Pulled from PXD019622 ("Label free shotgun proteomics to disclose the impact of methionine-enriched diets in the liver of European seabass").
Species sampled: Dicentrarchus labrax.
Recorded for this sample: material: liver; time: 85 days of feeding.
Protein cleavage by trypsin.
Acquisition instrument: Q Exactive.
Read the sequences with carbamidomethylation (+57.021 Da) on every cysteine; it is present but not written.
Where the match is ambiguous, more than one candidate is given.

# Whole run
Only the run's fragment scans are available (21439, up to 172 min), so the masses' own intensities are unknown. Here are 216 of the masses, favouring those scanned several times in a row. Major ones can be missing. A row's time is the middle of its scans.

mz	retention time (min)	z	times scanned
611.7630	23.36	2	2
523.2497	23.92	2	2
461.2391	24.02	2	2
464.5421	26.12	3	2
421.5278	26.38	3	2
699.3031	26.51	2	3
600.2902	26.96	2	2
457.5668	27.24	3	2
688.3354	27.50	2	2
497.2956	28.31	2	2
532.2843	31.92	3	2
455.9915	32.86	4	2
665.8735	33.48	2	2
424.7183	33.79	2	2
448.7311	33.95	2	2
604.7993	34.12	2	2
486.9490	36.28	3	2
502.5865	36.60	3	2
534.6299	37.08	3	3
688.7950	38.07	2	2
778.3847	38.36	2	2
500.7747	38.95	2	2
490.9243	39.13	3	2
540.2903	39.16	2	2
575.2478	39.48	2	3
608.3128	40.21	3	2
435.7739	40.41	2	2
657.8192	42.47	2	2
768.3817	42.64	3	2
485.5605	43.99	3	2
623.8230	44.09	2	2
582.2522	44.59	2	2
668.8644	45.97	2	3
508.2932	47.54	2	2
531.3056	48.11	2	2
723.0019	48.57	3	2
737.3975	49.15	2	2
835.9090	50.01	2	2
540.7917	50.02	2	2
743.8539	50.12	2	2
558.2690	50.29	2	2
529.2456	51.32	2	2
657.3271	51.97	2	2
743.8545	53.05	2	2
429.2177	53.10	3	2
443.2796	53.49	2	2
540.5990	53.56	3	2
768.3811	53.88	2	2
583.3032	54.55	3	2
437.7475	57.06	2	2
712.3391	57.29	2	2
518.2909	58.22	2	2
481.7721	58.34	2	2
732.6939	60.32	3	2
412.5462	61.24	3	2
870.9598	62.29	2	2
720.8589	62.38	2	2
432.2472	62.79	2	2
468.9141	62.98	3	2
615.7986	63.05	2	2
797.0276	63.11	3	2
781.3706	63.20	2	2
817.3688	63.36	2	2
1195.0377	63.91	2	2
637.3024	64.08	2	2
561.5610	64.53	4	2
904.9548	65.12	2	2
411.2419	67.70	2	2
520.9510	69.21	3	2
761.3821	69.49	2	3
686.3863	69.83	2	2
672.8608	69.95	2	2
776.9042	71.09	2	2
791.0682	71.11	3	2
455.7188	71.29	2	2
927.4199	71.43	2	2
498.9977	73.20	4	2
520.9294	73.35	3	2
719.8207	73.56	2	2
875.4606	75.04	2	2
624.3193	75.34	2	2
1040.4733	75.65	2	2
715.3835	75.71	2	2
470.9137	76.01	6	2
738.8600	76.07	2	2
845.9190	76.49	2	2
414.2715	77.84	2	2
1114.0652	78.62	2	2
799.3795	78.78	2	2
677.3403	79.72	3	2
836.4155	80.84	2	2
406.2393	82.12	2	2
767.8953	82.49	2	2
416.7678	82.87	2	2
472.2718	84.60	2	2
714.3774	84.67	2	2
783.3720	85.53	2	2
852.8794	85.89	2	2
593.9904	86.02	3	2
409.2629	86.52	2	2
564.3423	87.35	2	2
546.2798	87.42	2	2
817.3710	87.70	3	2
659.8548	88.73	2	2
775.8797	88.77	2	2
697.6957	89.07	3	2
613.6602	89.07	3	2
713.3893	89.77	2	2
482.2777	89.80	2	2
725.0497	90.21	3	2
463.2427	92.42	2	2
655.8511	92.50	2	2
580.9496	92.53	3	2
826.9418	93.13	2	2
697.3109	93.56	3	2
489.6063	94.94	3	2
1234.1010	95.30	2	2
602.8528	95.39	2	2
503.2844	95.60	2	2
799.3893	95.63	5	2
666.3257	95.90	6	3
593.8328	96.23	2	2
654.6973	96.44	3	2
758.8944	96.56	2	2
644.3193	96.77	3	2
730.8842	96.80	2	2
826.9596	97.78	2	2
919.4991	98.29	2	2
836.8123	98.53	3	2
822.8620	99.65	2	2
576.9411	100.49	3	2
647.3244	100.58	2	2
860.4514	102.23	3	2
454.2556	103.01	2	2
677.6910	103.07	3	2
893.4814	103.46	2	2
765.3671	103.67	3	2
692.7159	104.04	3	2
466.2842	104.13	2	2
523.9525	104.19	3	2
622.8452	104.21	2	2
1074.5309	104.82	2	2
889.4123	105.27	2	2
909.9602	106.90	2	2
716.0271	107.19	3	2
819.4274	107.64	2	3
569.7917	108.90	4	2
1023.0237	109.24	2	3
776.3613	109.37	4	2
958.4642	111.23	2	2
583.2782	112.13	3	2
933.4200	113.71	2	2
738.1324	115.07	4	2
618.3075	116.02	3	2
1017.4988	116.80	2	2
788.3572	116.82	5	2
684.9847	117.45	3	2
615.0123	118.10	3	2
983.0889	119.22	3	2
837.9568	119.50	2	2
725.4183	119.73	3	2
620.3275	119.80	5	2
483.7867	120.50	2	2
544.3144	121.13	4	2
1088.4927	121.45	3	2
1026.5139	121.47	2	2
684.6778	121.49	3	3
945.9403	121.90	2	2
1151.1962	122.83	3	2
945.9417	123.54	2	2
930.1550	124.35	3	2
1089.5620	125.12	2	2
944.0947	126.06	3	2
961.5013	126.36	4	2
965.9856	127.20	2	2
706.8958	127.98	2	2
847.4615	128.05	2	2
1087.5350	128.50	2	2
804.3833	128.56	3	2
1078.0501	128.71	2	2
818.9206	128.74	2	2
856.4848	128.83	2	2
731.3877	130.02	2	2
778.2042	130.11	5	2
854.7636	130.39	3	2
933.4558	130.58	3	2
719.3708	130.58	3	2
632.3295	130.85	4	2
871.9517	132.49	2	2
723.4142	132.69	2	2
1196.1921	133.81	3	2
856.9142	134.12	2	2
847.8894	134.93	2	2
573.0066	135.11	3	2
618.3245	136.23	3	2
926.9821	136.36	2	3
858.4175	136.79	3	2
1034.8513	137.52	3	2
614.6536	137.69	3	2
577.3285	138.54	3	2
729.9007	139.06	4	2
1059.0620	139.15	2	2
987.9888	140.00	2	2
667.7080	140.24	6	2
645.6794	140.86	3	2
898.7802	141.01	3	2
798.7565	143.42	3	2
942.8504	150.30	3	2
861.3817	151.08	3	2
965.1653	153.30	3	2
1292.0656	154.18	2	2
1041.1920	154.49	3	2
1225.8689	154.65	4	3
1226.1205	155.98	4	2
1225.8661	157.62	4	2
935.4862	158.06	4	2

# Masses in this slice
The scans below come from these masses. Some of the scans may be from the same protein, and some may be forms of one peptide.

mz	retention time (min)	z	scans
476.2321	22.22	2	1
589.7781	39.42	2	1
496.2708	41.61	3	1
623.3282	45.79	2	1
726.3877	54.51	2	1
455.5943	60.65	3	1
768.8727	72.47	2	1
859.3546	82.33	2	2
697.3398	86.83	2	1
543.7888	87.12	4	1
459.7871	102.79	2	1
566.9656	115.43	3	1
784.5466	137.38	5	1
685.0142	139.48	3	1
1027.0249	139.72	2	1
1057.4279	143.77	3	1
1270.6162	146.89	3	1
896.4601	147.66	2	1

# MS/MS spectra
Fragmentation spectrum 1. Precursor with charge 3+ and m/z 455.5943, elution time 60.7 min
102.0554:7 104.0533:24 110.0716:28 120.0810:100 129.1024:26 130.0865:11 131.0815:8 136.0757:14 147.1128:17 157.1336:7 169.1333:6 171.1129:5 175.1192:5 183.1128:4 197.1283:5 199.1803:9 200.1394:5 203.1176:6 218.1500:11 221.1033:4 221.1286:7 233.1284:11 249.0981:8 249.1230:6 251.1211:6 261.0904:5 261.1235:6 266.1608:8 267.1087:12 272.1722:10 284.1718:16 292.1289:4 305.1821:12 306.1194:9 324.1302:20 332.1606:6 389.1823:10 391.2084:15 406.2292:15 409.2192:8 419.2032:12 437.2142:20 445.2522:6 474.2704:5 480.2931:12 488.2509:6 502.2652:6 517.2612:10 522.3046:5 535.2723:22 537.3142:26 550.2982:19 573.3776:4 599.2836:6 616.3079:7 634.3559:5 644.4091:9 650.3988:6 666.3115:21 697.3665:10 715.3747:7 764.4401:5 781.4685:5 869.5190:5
Peak identities: [(110.0716, "imm. H"), (129.1024, "y1-H2O"), (537.3142, "y5"), (147.1128, "y1"), (284.1718, "y2"), (391.2084, "int(GPVH)"), (136.0757, "imm. Y"), (480.2931, "y4"), (130.0865, "y1-NH3"), (389.1823, "int(PYAG)"), (697.3665, "b7-H2O"), (266.1608, "y2-H2O"), (715.3747, "b7"), (616.3079, "int(PYAGIN)"), (502.2652, "int(PYAGI)"), (169.1333, "a2"), (650.3988, "y6"), (332.1606, "int(PYA)"), (488.2509, "b5"), (764.4401, "y7"), (197.1283, "b2"), (292.1289, "int(YAG)")]
Likeliest peptide: VPYAGINIGPVHK [confident]
From: Eukaryotic translation initiation factor 5B (eif5b, A0A8C4DPE4)
Likely interfering peptide: EHGLIFMETSAK (3+), giving y2 218.1500, b2 267.1087, y3 305.1821, b3 324.1302, y4 406.2292, b4 437.2142, y5 535.2723, b5 550.2982, y6 666.3115

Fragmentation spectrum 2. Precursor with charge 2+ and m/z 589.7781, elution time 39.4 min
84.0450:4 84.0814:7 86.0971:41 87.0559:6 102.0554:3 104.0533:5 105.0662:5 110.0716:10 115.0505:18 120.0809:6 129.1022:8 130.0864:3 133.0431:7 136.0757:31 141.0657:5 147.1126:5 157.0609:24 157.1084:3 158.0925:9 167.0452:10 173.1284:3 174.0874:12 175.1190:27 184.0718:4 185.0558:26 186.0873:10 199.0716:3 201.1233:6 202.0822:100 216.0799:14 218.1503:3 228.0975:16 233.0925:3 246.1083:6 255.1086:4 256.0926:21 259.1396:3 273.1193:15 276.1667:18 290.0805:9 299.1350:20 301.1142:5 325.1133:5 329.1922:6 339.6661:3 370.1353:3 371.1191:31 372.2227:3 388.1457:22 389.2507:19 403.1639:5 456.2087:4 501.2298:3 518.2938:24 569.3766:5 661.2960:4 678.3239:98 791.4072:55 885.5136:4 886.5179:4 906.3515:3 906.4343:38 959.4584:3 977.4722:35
Peak identities: [(202.0822, "b2"), (678.3239, "y5"), (791.4072, "y6"), (86.0971, "imm. L/I"), (906.4343, "y7"), (977.4722, "y8"), (371.1191, "b4-NH3"), (175.1190, "y1"), (185.0558, "b2-NH3"), (518.2938, "y4"), (388.1457, "b4"), (256.0926, "b3-NH3"), (389.2507, "y3"), (276.1667, "y2"), (273.1193, "b3"), (174.0874, "a2"), (186.0873, "int(NA)"), (290.0805, "int(CE)"), (158.0925, "y1-NH3"), (133.0431, "imm. C(cam)"), (87.0559, "imm. N"), (403.1639, "int(ICE)"), (301.1142, "int(NAD)"), (661.2960, "y5-NH3"), (255.1086, "b3-H2O"), (84.0450, "imm. E-H2O"), (184.0718, "b2-H2O"), (370.1353, "b4-H2O"), (102.0554, "imm. E"), (259.1396, "y2-NH3"), (157.1084, "y1-H2O"), (501.2298, "b5"), (372.2227, "y3-NH3"), (339.6661, "y5 2+"), (959.4584, "y8-H2O")]
Likeliest peptide: SNADICEITR [confident]
From: Annexin (ANXA11B, E6ZHH6)

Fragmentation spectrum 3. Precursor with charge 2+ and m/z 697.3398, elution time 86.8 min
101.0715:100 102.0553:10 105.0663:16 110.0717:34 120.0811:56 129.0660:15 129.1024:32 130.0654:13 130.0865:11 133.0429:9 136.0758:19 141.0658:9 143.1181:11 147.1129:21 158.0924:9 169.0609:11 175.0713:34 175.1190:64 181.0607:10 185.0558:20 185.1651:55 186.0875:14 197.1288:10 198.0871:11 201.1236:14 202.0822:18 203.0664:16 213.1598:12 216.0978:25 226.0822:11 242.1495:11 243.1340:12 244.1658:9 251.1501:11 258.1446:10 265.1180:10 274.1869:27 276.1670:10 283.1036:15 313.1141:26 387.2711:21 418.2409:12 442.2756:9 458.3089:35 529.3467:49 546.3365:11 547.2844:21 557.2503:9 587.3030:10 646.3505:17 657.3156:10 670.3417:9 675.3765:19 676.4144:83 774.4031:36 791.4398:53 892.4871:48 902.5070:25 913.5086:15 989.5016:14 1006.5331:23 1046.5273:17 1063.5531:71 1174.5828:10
Peak identities: [(101.0715, "imm. Q"), (676.4144, "y6"), (1063.5531, "y10"), (175.1190, "y1"), (120.0811, "imm. F"), (791.4398, "y7"), (529.3467, "y5"), (892.4871, "y8"), (458.3089, "y4"), (175.0713, "a2"), (274.1869, "y2"), (313.1141, "b3-H2O"), (216.0978, "int(SQ)"), (1006.5331, "y9"), (387.2711, "y3"), (185.0558, "b2-H2O"), (1046.5273, "y10-NH3"), (203.0664, "b2"), (186.0875, "int(QG)"), (989.5016, "y9-NH3"), (198.0871, "int(SQ-H2O)"), (1174.5828, "y11-NH3"), (587.3030, "y11-H2O 2+"), (158.0924, "y1-NH3")]
Likeliest peptide: DSQGNTDFAALVR [confident]
From: Phosphorylase b kinase regulatory subunit (phka2, A0A8C4I745)
Likely interfering peptide: LVSQDNFGTDLGAVEAATRK (3+), giving y1 147.1129, b2 213.1598, y5 546.3365, b6 657.3156, y6 675.3765, y9 902.5070

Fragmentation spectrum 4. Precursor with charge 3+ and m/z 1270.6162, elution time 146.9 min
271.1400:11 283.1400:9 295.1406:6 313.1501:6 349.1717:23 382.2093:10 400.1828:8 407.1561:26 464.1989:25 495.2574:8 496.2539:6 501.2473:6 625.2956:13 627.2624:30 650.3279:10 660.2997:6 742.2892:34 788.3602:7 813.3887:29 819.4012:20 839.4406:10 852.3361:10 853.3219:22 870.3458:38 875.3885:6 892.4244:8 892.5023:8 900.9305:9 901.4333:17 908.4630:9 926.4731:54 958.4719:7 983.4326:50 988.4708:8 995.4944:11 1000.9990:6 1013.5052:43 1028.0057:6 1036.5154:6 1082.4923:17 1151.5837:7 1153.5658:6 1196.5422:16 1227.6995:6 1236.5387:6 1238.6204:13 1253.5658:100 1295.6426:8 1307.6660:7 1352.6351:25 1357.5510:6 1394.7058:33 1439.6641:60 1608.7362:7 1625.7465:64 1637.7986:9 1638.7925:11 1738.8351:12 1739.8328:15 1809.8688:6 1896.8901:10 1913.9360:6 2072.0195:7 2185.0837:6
Peak identities: [(1253.5658, "y11"), (1625.7465, "y14"), (1439.6641, "y13"), (926.4731, "b8"), (983.4326, "y8"), (1013.5052, "b9"), (870.3458, "y7"), (742.2892, "y6"), (1394.7058, "b13"), (627.2624, "y5"), (813.3887, "b7"), (407.1561, "int(NEY)"), (1352.6351, "y12"), (464.1989, "y4"), (349.1717, "y3"), (853.3219, "y7-NH3"), (819.4012, "b15 2+"), (1082.4923, "y9"), (901.4333, "b16 2+ isotope"), (1196.5422, "y10"), (1739.8328, "y15 isotope"), (1238.6204, "b11"), (625.2956, "int(PQGVNE)"), (1738.8351, "y15"), (995.4944, "b9-H2O"), (1638.7925, "b15 isotope"), (271.1400, "int(GVN)"), (382.2093, "int(PQGV)"), (1896.8901, "y17"), (852.3361, "y7-H2O"), (650.3279, "b6"), (900.9305, "b16 2+"), (283.1400, "int(PQG)"), (908.4630, "b8-H2O"), (1637.7986, "b15"), (1295.6426, "b12"), (400.1828, "b4"), (495.2574, "b5-H2O"), (892.4244, "b16-NH3 2+"), (2072.0195, "b19"), (1809.8688, "y16"), (1000.9990, "b18 2+"), (1028.0057, "b19-NH3 2+"), (501.2473, "int(SLHY)"), (496.2539, "int(PQGVN)"), (313.1501, "b3"), (2185.0837, "b20"), (1036.5154, "b19 2+"), (295.1406, "b3-H2O"), (1236.5387, "y11-NH3"), (1913.9360, "b17")]
Likeliest peptide: SPQSLHYISPQGVNEYLSAIWSVGNVIQDYDSDK [confident]
From: Copine-3 (A0A8C4H1V0)

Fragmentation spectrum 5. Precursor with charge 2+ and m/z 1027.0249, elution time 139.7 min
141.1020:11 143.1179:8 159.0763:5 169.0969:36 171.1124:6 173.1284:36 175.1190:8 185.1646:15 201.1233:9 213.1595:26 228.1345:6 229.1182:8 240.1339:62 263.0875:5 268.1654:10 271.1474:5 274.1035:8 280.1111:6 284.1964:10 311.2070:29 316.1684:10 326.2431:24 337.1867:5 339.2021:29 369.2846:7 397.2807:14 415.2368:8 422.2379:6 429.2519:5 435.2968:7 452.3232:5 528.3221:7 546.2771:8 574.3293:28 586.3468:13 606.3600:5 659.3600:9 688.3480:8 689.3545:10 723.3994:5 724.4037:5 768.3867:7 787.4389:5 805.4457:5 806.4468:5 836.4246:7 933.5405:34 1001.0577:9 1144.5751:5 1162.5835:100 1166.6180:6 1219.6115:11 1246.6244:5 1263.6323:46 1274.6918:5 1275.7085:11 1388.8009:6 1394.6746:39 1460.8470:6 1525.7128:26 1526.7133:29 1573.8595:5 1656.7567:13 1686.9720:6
Peak identities: [(1162.5835, "y10"), (1263.6323, "y11"), (1394.6746, "y12"), (1526.7133, "y13 isotope"), (574.3293, "y5"), (213.1595, "b2"), (1525.7128, "y13"), (326.2431, "b3"), (185.1646, "a2"), (397.2807, "b4"), (1656.7567, "y14"), (284.1964, "int(VLA)"), (316.1684, "int(LAM)"), (689.3545, "y6"), (659.3600, "b6"), (175.1190, "y1"), (415.2368, "int(VLAM)"), (274.1035, "int(DAS)"), (528.3221, "b5"), (836.4246, "y7"), (369.2846, "a4"), (159.0763, "int(AS)"), (1144.5751, "y10-H2O"), (263.0875, "int(MM)")]
Likeliest peptide: LVLAMMMTPTQFDASQLR [fairly confident]
From: Annexin (ANXA11B, E6ZHH6)

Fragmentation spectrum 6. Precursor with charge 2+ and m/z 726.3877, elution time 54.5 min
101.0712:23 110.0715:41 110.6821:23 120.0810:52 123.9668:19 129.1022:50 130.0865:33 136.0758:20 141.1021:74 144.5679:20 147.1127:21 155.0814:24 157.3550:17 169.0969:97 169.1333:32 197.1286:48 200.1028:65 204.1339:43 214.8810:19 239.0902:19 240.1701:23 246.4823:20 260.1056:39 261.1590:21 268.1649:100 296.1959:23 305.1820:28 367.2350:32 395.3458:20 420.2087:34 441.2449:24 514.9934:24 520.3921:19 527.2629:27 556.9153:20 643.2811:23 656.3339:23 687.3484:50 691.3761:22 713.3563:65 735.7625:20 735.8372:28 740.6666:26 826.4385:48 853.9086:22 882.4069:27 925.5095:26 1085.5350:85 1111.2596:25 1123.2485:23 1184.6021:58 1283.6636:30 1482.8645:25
Peak identities: [(268.1649, "b3"), (169.0969, "b2"), (1085.5350, "y10"), (141.1021, "a2"), (713.3563, "y7"), (1184.6021, "y11"), (129.1022, "y1-H2O"), (826.4385, "y8"), (197.1286, "int(PV)"), (204.1339, "y2"), (110.0715, "imm. H"), (260.1056, "int(VC)"), (420.2087, "y4"), (130.0865, "y1-NH3"), (367.2350, "b4"), (169.1333, "int(PV-CO)"), (1283.6636, "y12"), (305.1820, "y3"), (527.2629, "b5"), (925.5095, "y9"), (240.1701, "a3"), (656.3339, "y6"), (296.1959, "int(PVV)"), (147.1127, "y1")]
Likeliest peptide: APVVCVLGHVDTGK [confident]
From: Eukaryotic translation initiation factor 5B (eif5b, A0A8C4DPE4)

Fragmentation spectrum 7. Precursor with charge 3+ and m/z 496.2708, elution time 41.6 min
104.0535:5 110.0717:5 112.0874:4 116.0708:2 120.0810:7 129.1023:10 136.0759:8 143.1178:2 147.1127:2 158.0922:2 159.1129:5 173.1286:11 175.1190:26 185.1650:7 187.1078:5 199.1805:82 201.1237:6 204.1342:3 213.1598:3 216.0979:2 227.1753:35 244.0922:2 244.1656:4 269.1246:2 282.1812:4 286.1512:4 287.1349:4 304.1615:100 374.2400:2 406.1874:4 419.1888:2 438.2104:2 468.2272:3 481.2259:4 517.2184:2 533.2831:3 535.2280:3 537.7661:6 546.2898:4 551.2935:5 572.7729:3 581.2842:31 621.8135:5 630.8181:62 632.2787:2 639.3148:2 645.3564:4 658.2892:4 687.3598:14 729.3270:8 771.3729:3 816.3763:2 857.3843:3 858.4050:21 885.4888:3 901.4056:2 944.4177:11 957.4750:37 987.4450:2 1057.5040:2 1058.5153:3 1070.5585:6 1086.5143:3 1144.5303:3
Peak identities: [(304.1615, "y2"), (199.1805, "a2"), (630.8181, "y11 2+"), (227.1753, "b2"), (581.2842, "y10 2+"), (175.1190, "y1"), (687.3598, "y12 2+"), (173.1286, "int(SL-CO)"), (944.4177, "y8-NH3"), (729.3270, "y6-NH3"), (185.1650, "int(LV-CO)"), (537.7661, "y9 2+"), (201.1237, "int(SL)"), (621.8135, "y11-H2O 2+"), (187.1078, "int(VS)"), (159.1129, "int(VS-CO)"), (112.0874, "imm. R-NH3"), (481.2259, "y8 2+"), (286.1512, "y2-H2O"), (287.1349, "y2-NH3"), (857.3843, "y7-NH3"), (213.1598, "int(LV)"), (572.7729, "y10-NH3 2+"), (1144.5303, "y10-NH3"), (1058.5153, "y9-NH3 isotope"), (419.1888, "y3"), (158.0922, "y1-NH3"), (1057.5040, "y9-NH3"), (216.0979, "int(SQ)")]
Likeliest peptide: LLVSLSQGNRDER [confident]
From: Annexin (ANXA11B, E6ZHH6)

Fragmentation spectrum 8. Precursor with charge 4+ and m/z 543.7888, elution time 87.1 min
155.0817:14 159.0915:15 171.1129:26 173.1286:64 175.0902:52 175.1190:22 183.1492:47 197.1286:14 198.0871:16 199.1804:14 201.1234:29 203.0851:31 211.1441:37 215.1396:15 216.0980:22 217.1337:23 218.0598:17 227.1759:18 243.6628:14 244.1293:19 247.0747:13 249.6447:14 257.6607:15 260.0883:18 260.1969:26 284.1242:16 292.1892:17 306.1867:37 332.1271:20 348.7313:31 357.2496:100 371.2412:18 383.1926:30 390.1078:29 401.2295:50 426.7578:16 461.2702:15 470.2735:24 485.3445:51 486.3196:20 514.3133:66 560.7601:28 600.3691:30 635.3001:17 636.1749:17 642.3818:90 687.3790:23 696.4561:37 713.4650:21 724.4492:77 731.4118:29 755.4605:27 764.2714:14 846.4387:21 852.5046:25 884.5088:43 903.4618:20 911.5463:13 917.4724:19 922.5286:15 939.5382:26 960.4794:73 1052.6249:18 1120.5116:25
Peak identities: [(357.2496, "y3"), (724.4492, "b6"), (960.4794, "y9"), (514.3133, "b4"), (173.1286, "int(SL-CO)"), (485.3445, "y4"), (401.2295, "b3"), (183.1492, "int(IP-CO)"), (211.1441, "int(IP)"), (306.1867, "b5 2+"), (696.4561, "a6"), (600.3691, "y5"), (201.1234, "int(SL)"), (731.4118, "y6"), (390.1078, "int(CGGD)"), (560.7601, "y10 2+"), (260.1969, "y2"), (939.5382, "b8"), (852.5046, "b7"), (1120.5116, "y10"), (470.2735, "b8 2+"), (217.1337, "a2"), (216.0980, "int(QS)"), (846.4387, "y7"), (903.4618, "y8"), (486.3196, "a4"), (244.1293, "int(DK)"), (1052.6249, "b9"), (218.0598, "int(CG)"), (426.7578, "b7 2+"), (198.0871, "int(QS-H2O)"), (257.6607, "b4 2+"), (461.2702, "b8-H2O 2+"), (247.0747, "int(DM)"), (911.5463, "a8")]
Likeliest peptide: PFRIPLQSLCGGDMDKPIK [confident]
From: Copine-3 (A0A8C4H1V0)

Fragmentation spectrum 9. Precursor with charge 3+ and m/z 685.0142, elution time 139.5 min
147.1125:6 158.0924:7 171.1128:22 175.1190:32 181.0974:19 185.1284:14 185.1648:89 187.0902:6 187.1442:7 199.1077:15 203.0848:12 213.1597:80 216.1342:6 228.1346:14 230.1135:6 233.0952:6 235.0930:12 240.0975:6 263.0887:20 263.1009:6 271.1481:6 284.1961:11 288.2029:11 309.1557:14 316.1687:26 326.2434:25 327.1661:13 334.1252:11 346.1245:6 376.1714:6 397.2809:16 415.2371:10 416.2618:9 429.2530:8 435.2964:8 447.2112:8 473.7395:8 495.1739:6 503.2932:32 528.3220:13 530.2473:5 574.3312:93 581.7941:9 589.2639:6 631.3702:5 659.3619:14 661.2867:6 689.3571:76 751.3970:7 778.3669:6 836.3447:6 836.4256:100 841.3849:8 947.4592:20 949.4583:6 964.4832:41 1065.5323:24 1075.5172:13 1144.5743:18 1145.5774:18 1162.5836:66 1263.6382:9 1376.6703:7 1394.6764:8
Same neutral mass as scan 5, at another charge and at about the same time. Shared peaks include scan 5's b6, y1, y5, y6, y7, y10, y11 and y12.
Peak identities: [(836.4256, "y7"), (574.3312, "y5"), (185.1648, "a2"), (213.1597, "b2"), (689.3571, "y6"), (1162.5836, "y10"), (964.4832, "y8"), (503.2932, "y4"), (175.1190, "y1"), (316.1687, "int(LAM)"), (326.2434, "b3"), (1065.5323, "y9"), (171.1128, "int(TP-CO)"), (263.0887, "int(MM)"), (947.4592, "y8-NH3"), (181.0974, "int(TP-H2O)"), (1145.5774, "y10-H2O isotope"), (1144.5743, "y10-H2O"), (397.2809, "b4"), (199.1077, "int(TP)"), (309.1557, "int(PTQ-H2O)"), (185.1284, "int(LA)"), (659.3619, "b6"), (528.3220, "b5"), (327.1661, "int(PTQ)"), (235.0930, "int(MM-CO)"), (203.0848, "int(AM)"), (334.1252, "int(AMM)"), (288.2029, "y2"), (284.1961, "int(VLA)"), (415.2371, "int(VLAM)"), (416.2618, "y3"), (1263.6382, "y11"), (581.7941, "y10 2+"), (447.2112, "int(LAMM)"), (1394.6764, "y12"), (473.7395, "y8-H2O 2+"), (158.0924, "y1-NH3"), (1376.6703, "y12-H2O"), (233.0952, "int(MT)"), (589.2639, "int(PTQFD)"), (230.1135, "int(TQ)"), (263.1009, "int(FD)"), (495.1739, "int(MMMT)"), (631.3702, "a6")]
Likeliest peptide: LVLAMMMTPTQFDASQLR [confident]
From: Annexin (ANXA11B, E6ZHH6)

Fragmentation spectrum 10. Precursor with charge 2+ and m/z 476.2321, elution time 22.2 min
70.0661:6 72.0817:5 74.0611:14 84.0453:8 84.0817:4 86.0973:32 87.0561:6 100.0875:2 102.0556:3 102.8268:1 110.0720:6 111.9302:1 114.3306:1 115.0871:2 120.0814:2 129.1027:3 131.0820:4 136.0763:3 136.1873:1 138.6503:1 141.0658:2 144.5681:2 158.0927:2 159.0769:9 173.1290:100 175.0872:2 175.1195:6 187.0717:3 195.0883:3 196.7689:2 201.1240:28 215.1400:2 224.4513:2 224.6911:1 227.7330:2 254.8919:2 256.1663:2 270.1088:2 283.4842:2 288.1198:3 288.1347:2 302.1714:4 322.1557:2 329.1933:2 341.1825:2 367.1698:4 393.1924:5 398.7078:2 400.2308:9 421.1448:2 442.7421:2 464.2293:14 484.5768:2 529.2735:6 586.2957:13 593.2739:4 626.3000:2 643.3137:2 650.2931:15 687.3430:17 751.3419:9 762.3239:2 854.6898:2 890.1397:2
Peak identities: [(173.1290, "a2"), (86.0973, "imm. L/I"), (201.1240, "b2"), (687.3430, "y7-CH4SO"), (650.2931, "y6"), (74.0611, "imm. T"), (464.2293, "y4"), (586.2957, "y6-CH4SO"), (400.2308, "y4-CH4SO"), (159.0769, "int(TG)"), (751.3419, "y7"), (84.0453, "imm. E-H2O"), (175.1195, "y1"), (529.2735, "y5-CH4SO"), (393.1924, "y3"), (367.1698, "y7-H2O 2+"), (131.0820, "int(TG-CO)"), (593.2739, "y5"), (302.1714, "b3"), (102.0556, "imm. E"), (288.1198, "int(TGE)"), (187.0717, "int(GE)"), (341.1825, "b4-H2O"), (270.1088, "int(TGE-H2O)"), (288.1347, "y5-H2O 2+"), (329.1933, "y3-CH4SO"), (322.1557, "y2"), (215.1400, "int(LT)"), (141.0658, "int(TG-H2O)"), (158.0927, "y1-NH3")]
Likeliest peptide: SLTGEAAM(ox)R [confident]
From: Copine-3 (A0A8C4H1V0)

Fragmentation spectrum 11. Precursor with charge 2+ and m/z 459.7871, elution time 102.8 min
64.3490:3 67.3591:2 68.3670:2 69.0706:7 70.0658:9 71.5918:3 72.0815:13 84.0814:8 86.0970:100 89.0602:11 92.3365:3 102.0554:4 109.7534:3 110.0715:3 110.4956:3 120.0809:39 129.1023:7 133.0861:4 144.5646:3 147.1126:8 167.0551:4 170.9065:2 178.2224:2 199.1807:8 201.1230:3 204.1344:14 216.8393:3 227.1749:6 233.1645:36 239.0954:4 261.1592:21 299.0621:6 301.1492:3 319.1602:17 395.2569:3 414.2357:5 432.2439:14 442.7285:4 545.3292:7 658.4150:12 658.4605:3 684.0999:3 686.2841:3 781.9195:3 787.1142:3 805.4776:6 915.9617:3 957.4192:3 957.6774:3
Peak identities: [(86.0970, "imm. L/I"), (120.0809, "imm. F"), (233.1645, "a2"), (261.1592, "b2"), (319.1602, "y3"), (432.2439, "y4"), (204.1344, "y2"), (658.4150, "y6"), (147.1126, "y1"), (84.0814, "imm. K-NH3"), (199.1807, "int(LI-CO)"), (129.1023, "y1-H2O"), (545.3292, "y5"), (227.1749, "int(LI)"), (805.4776, "y7"), (414.2357, "y4-H2O"), (301.1492, "y3-H2O")]
Likeliest peptide: IFLILDGK [confident]
From: Uncharacterized protein (A0A8C4ECA7)

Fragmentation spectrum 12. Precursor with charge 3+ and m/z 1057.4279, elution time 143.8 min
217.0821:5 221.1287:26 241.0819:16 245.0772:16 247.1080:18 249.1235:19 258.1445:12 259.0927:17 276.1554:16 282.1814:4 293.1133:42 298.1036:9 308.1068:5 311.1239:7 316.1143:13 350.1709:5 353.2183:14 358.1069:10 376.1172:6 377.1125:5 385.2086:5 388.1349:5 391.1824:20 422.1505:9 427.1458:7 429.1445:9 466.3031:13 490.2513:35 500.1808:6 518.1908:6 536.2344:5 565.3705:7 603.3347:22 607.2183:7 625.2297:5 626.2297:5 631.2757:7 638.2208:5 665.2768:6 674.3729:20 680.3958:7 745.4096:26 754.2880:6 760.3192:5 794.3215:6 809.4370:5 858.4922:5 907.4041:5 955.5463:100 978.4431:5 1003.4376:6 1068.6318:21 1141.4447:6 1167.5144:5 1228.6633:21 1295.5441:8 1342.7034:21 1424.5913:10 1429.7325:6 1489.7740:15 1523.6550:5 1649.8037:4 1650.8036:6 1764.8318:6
Peak identities: [(293.1133, "y2-H2O"), (245.0772, "b2"), (316.1143, "int(EEG)"), (1424.5913, "b12"), (358.1069, "b3-H2O"), (298.1036, "int(EEG-H2O)"), (429.1445, "b4-H2O"), (1295.5441, "b11"), (311.1239, "y2"), (631.2757, "b6"), (518.1908, "b5"), (1003.4376, "b9"), (500.1808, "b5-H2O"), (376.1172, "b3"), (388.1349, "int(EEE)"), (1523.6550, "b13"), (385.2086, "int(AALE)"), (760.3192, "b7"), (217.0821, "a2"), (626.2297, "y5"), (536.2344, "int(EKDY)")]
Likeliest peptide: EDMAALEKDYEEVGLDSFDEEEEGEEY [fairly confident]
From: Tubulin alpha chain (LOC127378933, A0A8C4IV72)

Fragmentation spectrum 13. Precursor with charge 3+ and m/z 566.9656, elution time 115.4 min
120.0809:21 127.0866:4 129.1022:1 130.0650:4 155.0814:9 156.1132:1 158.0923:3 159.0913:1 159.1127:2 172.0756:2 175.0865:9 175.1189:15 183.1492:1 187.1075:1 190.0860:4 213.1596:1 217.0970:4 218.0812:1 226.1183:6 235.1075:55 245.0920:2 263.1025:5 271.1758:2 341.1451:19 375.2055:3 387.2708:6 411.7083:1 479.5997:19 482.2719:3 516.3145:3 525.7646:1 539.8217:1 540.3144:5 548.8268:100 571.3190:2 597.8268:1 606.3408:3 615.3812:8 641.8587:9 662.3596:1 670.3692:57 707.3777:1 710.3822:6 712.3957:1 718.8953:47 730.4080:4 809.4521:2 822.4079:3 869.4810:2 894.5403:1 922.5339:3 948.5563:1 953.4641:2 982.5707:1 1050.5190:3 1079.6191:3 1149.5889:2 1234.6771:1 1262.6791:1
Peak identities: [(548.8268, "y9 2+"), (670.3692, "y12 2+"), (235.1075, "a2"), (718.8953, "y13 2+"), (120.0809, "imm. F"), (479.5997, "y13 3+"), (341.1451, "int(PGAD)"), (175.1189, "y1"), (641.8587, "y11 2+"), (155.0814, "int(PG)"), (615.3812, "y5"), (387.2708, "y3"), (710.3822, "y13-NH3 2+"), (226.1183, "int(PGA)"), (263.1025, "b2"), (540.3144, "y9-NH3 2+"), (730.4080, "y6"), (127.0866, "int(PG-CO)"), (606.3408, "y10 2+"), (1079.6191, "y9-NH3"), (516.3145, "y4"), (482.2719, "int(DPLR)"), (158.0923, "y1-NH3"), (271.1758, "y2-NH3"), (869.4810, "y7-NH3"), (245.0920, "b2-H2O"), (597.8268, "y10-NH3 2+"), (982.5707, "y8-NH3"), (712.3957, "y6-H2O"), (539.8217, "y9-H2O 2+"), (213.1596, "int(VL)")]
Likeliest peptide: DFPGADPLRDVEVLR [confident]
From: Annexin (ANXA11B, E6ZHH6)

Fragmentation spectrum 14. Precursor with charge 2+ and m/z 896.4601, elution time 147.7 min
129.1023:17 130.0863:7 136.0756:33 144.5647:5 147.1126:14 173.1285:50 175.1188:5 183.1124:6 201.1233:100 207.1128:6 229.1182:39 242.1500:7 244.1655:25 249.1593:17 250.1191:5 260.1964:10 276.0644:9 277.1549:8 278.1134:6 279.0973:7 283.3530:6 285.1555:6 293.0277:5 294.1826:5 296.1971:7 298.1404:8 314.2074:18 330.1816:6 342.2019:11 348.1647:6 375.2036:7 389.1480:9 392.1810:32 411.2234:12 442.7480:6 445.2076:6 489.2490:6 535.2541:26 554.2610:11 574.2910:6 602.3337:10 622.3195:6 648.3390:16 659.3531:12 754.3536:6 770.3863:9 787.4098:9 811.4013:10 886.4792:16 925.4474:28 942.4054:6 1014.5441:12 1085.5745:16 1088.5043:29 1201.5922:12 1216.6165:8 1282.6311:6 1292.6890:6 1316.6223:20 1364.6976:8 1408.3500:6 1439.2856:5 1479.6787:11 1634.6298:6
Peak identities: [(201.1233, "a2"), (229.1182, "b2"), (244.1655, "y2"), (314.2074, "a3"), (129.1023, "y1-H2O"), (886.4792, "y8"), (1085.5745, "y10"), (147.1126, "y1"), (659.3531, "y6"), (1014.5441, "y9"), (411.2234, "b4-H2O"), (342.2019, "b3"), (602.3337, "y5"), (787.4098, "y7"), (770.3863, "y7-NH3"), (1216.6165, "y11"), (375.2036, "y3"), (130.0863, "y1-NH3"), (489.2490, "y4"), (285.1555, "int(VQG)")]
Likeliest peptide: DILSFMAQVQGLNMPK [confident]
From: Phosphorylase b kinase regulatory subunit (phka2, A0A8C4I745)

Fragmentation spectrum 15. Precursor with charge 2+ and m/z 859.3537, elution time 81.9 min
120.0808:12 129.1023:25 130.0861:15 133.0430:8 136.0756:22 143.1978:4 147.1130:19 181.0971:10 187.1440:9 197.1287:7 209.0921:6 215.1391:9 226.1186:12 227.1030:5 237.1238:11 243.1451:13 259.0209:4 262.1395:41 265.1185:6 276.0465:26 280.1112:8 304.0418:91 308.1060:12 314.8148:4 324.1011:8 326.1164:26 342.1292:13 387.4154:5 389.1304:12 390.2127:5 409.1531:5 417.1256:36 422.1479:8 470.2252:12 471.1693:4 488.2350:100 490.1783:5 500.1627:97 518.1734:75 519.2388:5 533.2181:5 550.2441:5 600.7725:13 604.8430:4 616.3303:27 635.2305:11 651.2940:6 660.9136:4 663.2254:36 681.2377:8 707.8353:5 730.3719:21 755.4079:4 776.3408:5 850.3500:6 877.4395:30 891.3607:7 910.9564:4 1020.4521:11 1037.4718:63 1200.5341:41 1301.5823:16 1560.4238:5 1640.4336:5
Peak identities: no assignments
Likeliest peptide: none found

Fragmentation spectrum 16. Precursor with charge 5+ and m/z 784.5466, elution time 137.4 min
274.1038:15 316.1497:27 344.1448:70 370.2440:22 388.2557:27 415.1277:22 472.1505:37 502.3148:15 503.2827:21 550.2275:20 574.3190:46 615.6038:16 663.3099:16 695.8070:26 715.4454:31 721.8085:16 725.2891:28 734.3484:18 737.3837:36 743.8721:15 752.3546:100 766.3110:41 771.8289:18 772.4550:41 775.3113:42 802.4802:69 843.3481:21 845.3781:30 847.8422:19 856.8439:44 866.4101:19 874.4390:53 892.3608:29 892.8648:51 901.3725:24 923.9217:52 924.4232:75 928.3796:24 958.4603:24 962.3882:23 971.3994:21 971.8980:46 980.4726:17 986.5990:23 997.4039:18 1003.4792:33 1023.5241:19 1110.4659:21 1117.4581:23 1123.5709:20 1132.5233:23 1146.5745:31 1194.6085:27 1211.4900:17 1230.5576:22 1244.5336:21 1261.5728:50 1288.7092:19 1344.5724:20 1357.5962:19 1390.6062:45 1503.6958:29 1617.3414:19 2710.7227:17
Peak identities: [(752.3546, "y12 2+"), (924.4232, "y15 2+ isotope"), (344.1448, "int(IDD)"), (874.4390, "y7"), (923.9217, "y15 2+"), (892.8648, "b17-NH3 2+"), (1261.5728, "y10"), (574.3190, "y5"), (971.8980, "b19-NH3 2+"), (1390.6062, "y11"), (856.8439, "b16-H2O 2+"), (775.3113, "b15-H2O 2+"), (472.1505, "b5-H2O"), (737.3837, "y6"), (1003.4792, "y8"), (892.3608, "b17-H2O 2+"), (1503.6958, "y12"), (725.2891, "b14-NH3 2+"), (388.2557, "y3"), (316.1497, "int(SID)"), (695.8070, "y11 2+"), (928.3796, "b10-H2O"), (901.3725, "b17 2+"), (1132.5233, "y9"), (370.2440, "y3-H2O"), (415.1277, "b4-H2O"), (503.2827, "y4"), (971.3994, "b19-H2O 2+"), (1244.5336, "y10-NH3"), (866.4101, "y14 2+"), (980.4726, "y16 2+")]
Likeliest peptide: EMGDGLQSAGHHMDTYAASIDDILEEEEHYADQLK [fairly confident]
From: PX domain-containing protein (snx4, A0A8C4EZA6)

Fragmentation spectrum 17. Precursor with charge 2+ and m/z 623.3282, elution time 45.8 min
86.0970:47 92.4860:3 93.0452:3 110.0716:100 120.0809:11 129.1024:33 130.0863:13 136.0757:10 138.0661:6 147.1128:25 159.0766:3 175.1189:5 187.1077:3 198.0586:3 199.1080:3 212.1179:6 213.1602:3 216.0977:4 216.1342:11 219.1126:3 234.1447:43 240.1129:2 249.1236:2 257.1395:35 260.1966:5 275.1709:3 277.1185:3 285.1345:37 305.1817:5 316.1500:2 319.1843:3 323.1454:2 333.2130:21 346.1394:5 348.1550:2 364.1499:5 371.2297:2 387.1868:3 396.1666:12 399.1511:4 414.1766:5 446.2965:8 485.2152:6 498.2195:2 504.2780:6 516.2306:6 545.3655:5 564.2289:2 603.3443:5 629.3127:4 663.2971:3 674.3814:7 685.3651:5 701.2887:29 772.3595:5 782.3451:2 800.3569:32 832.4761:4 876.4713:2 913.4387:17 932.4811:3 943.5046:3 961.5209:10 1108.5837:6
Peak identities: [(110.0716, "imm. H"), (86.0970, "imm. L/I"), (234.1447, "y2"), (285.1345, "b2"), (257.1395, "a2"), (129.1024, "y1-H2O"), (800.3569, "b7"), (701.2887, "b6"), (147.1128, "y1"), (333.2130, "y3"), (913.4387, "b8"), (130.0863, "y1-NH3"), (396.1666, "b3-H2O"), (120.0809, "imm. F"), (216.1342, "y2-H2O"), (961.5209, "y9"), (446.2965, "y4"), (1108.5837, "y10"), (485.2152, "b4"), (545.3655, "y5"), (772.3595, "a7"), (414.1766, "b3"), (832.4761, "y8"), (387.1868, "int(ATDV)"), (277.1185, "int(FE)"), (213.1602, "int(VI)"), (187.1077, "int(VS)"), (943.5046, "y9-H2O"), (782.3451, "b7-H2O"), (348.1550, "int(FEA)"), (249.1236, "int(FE-CO)"), (316.1500, "int(TDV)")]
Likeliest peptide: HFEATDVIVSK [confident]
From: Eukaryotic translation initiation factor 5B (eif5b, A0A8C4DPE4)

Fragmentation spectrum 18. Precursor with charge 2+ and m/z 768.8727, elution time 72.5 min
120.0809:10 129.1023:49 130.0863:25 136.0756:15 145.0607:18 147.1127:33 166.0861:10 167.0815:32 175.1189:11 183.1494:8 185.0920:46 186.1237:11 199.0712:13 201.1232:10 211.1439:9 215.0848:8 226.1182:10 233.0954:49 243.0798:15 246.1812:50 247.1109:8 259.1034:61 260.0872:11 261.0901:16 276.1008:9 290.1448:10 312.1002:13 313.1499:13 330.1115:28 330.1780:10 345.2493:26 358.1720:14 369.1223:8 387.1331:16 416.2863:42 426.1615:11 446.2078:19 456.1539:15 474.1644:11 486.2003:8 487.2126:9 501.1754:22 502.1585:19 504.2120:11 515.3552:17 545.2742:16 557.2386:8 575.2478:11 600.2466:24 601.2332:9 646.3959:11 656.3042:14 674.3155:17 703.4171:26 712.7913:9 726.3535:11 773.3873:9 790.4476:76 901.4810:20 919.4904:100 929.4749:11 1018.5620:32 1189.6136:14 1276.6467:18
Peak identities: [(919.4904, "y9"), (790.4476, "y8"), (259.1034, "int(SGN)"), (246.1812, "y2"), (233.0954, "a2"), (129.1023, "y1-H2O"), (416.2863, "y4"), (147.1127, "y1"), (1018.5620, "y10"), (330.1115, "b3-H2O"), (345.2493, "y3"), (703.4171, "y7"), (130.0863, "y1-NH3"), (600.2466, "b6-H2O"), (501.1754, "b5-H2O"), (901.4810, "y9-H2O"), (502.1585, "b5-NH3"), (145.0607, "int(SG)"), (1276.6467, "y13"), (515.3552, "y5"), (387.1331, "b4-H2O"), (261.0901, "b2"), (243.0798, "b2-H2O"), (358.1720, "int(SGNV)"), (1189.6136, "y12"), (646.3959, "y6"), (276.1008, "int(MSG)"), (601.2332, "b6-NH3")]
Likeliest peptide: EMSGNVESGMVAVVK [confident]
From: Annexin (ANXA11B, E6ZHH6)

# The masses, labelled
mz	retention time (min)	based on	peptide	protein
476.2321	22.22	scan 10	SLTGEAAM(ox)R	Copine-3 (A0A8C4H1V0)
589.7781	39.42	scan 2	SNADICEITR	ANXA11B
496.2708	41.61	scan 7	LLVSLSQGNRDER	ANXA11B
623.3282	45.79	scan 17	HFEATDVIVSK	eif5b
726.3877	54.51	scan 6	APVVCVLGHVDTGK	eif5b
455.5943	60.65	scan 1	VPYAGINIGPVHK	eif5b
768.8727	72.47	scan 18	EMSGNVESGMVAVVK	ANXA11B
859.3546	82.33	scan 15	unassigned	-
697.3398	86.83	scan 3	DSQGNTDFAALVR	phka2
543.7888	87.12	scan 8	PFRIPLQSLCGGDMDKPIK	Copine-3 (A0A8C4H1V0)
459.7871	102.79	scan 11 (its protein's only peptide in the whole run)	IFLILDGK	Uncharacterized protein (A0A8C4ECA7) (rests on one peptide)
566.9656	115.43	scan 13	DFPGADPLRDVEVLR	ANXA11B
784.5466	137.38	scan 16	EMGDGLQSAGHHMDTYAASIDDILEEEEHYADQLK	snx4
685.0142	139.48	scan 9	LVLAMMMTPTQFDASQLR	ANXA11B
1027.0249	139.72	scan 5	LVLAMMMTPTQFDASQLR	ANXA11B
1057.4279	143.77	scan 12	EDMAALEKDYEEVGLDSFDEEEEGEEY	Tubulin alpha chain (A0A8C4IV72)
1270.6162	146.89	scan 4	SPQSLHYISPQGVNEYLSAIWSVGNVIQDYDSDK	Copine-3 (A0A8C4H1V0)
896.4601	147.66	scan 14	DILSFMAQVQGLNMPK	phka2

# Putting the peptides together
- Scans 1, 6 and 17: 3 peptides of Eukaryotic translation initiation factor 5B (eif5b, A0A8C4DPE4). These scans cover residues 613-626, 985-997 and 1157-1167 of its 1202 residues.
- Scans 2, 5, 7, 9, 13 and 18: 5 peptides of Annexin (ANXA11B, E6ZHH6). These scans cover residues 195-209, 264-281, 302-311, 336-348 and 412-426 of its 504 residues.
- Scans 3 and 14: 2 peptides of Phosphorylase b kinase regulatory subunit (phka2, A0A8C4I745). These scans cover residues 689-704 and 751-763 of its 1229 residues.
- Scans 4, 8 and 10: 3 peptides of Copine-3 (A0A8C4H1V0). These scans cover residues 217-235, 334-367 and 503-511 of its 566 residues.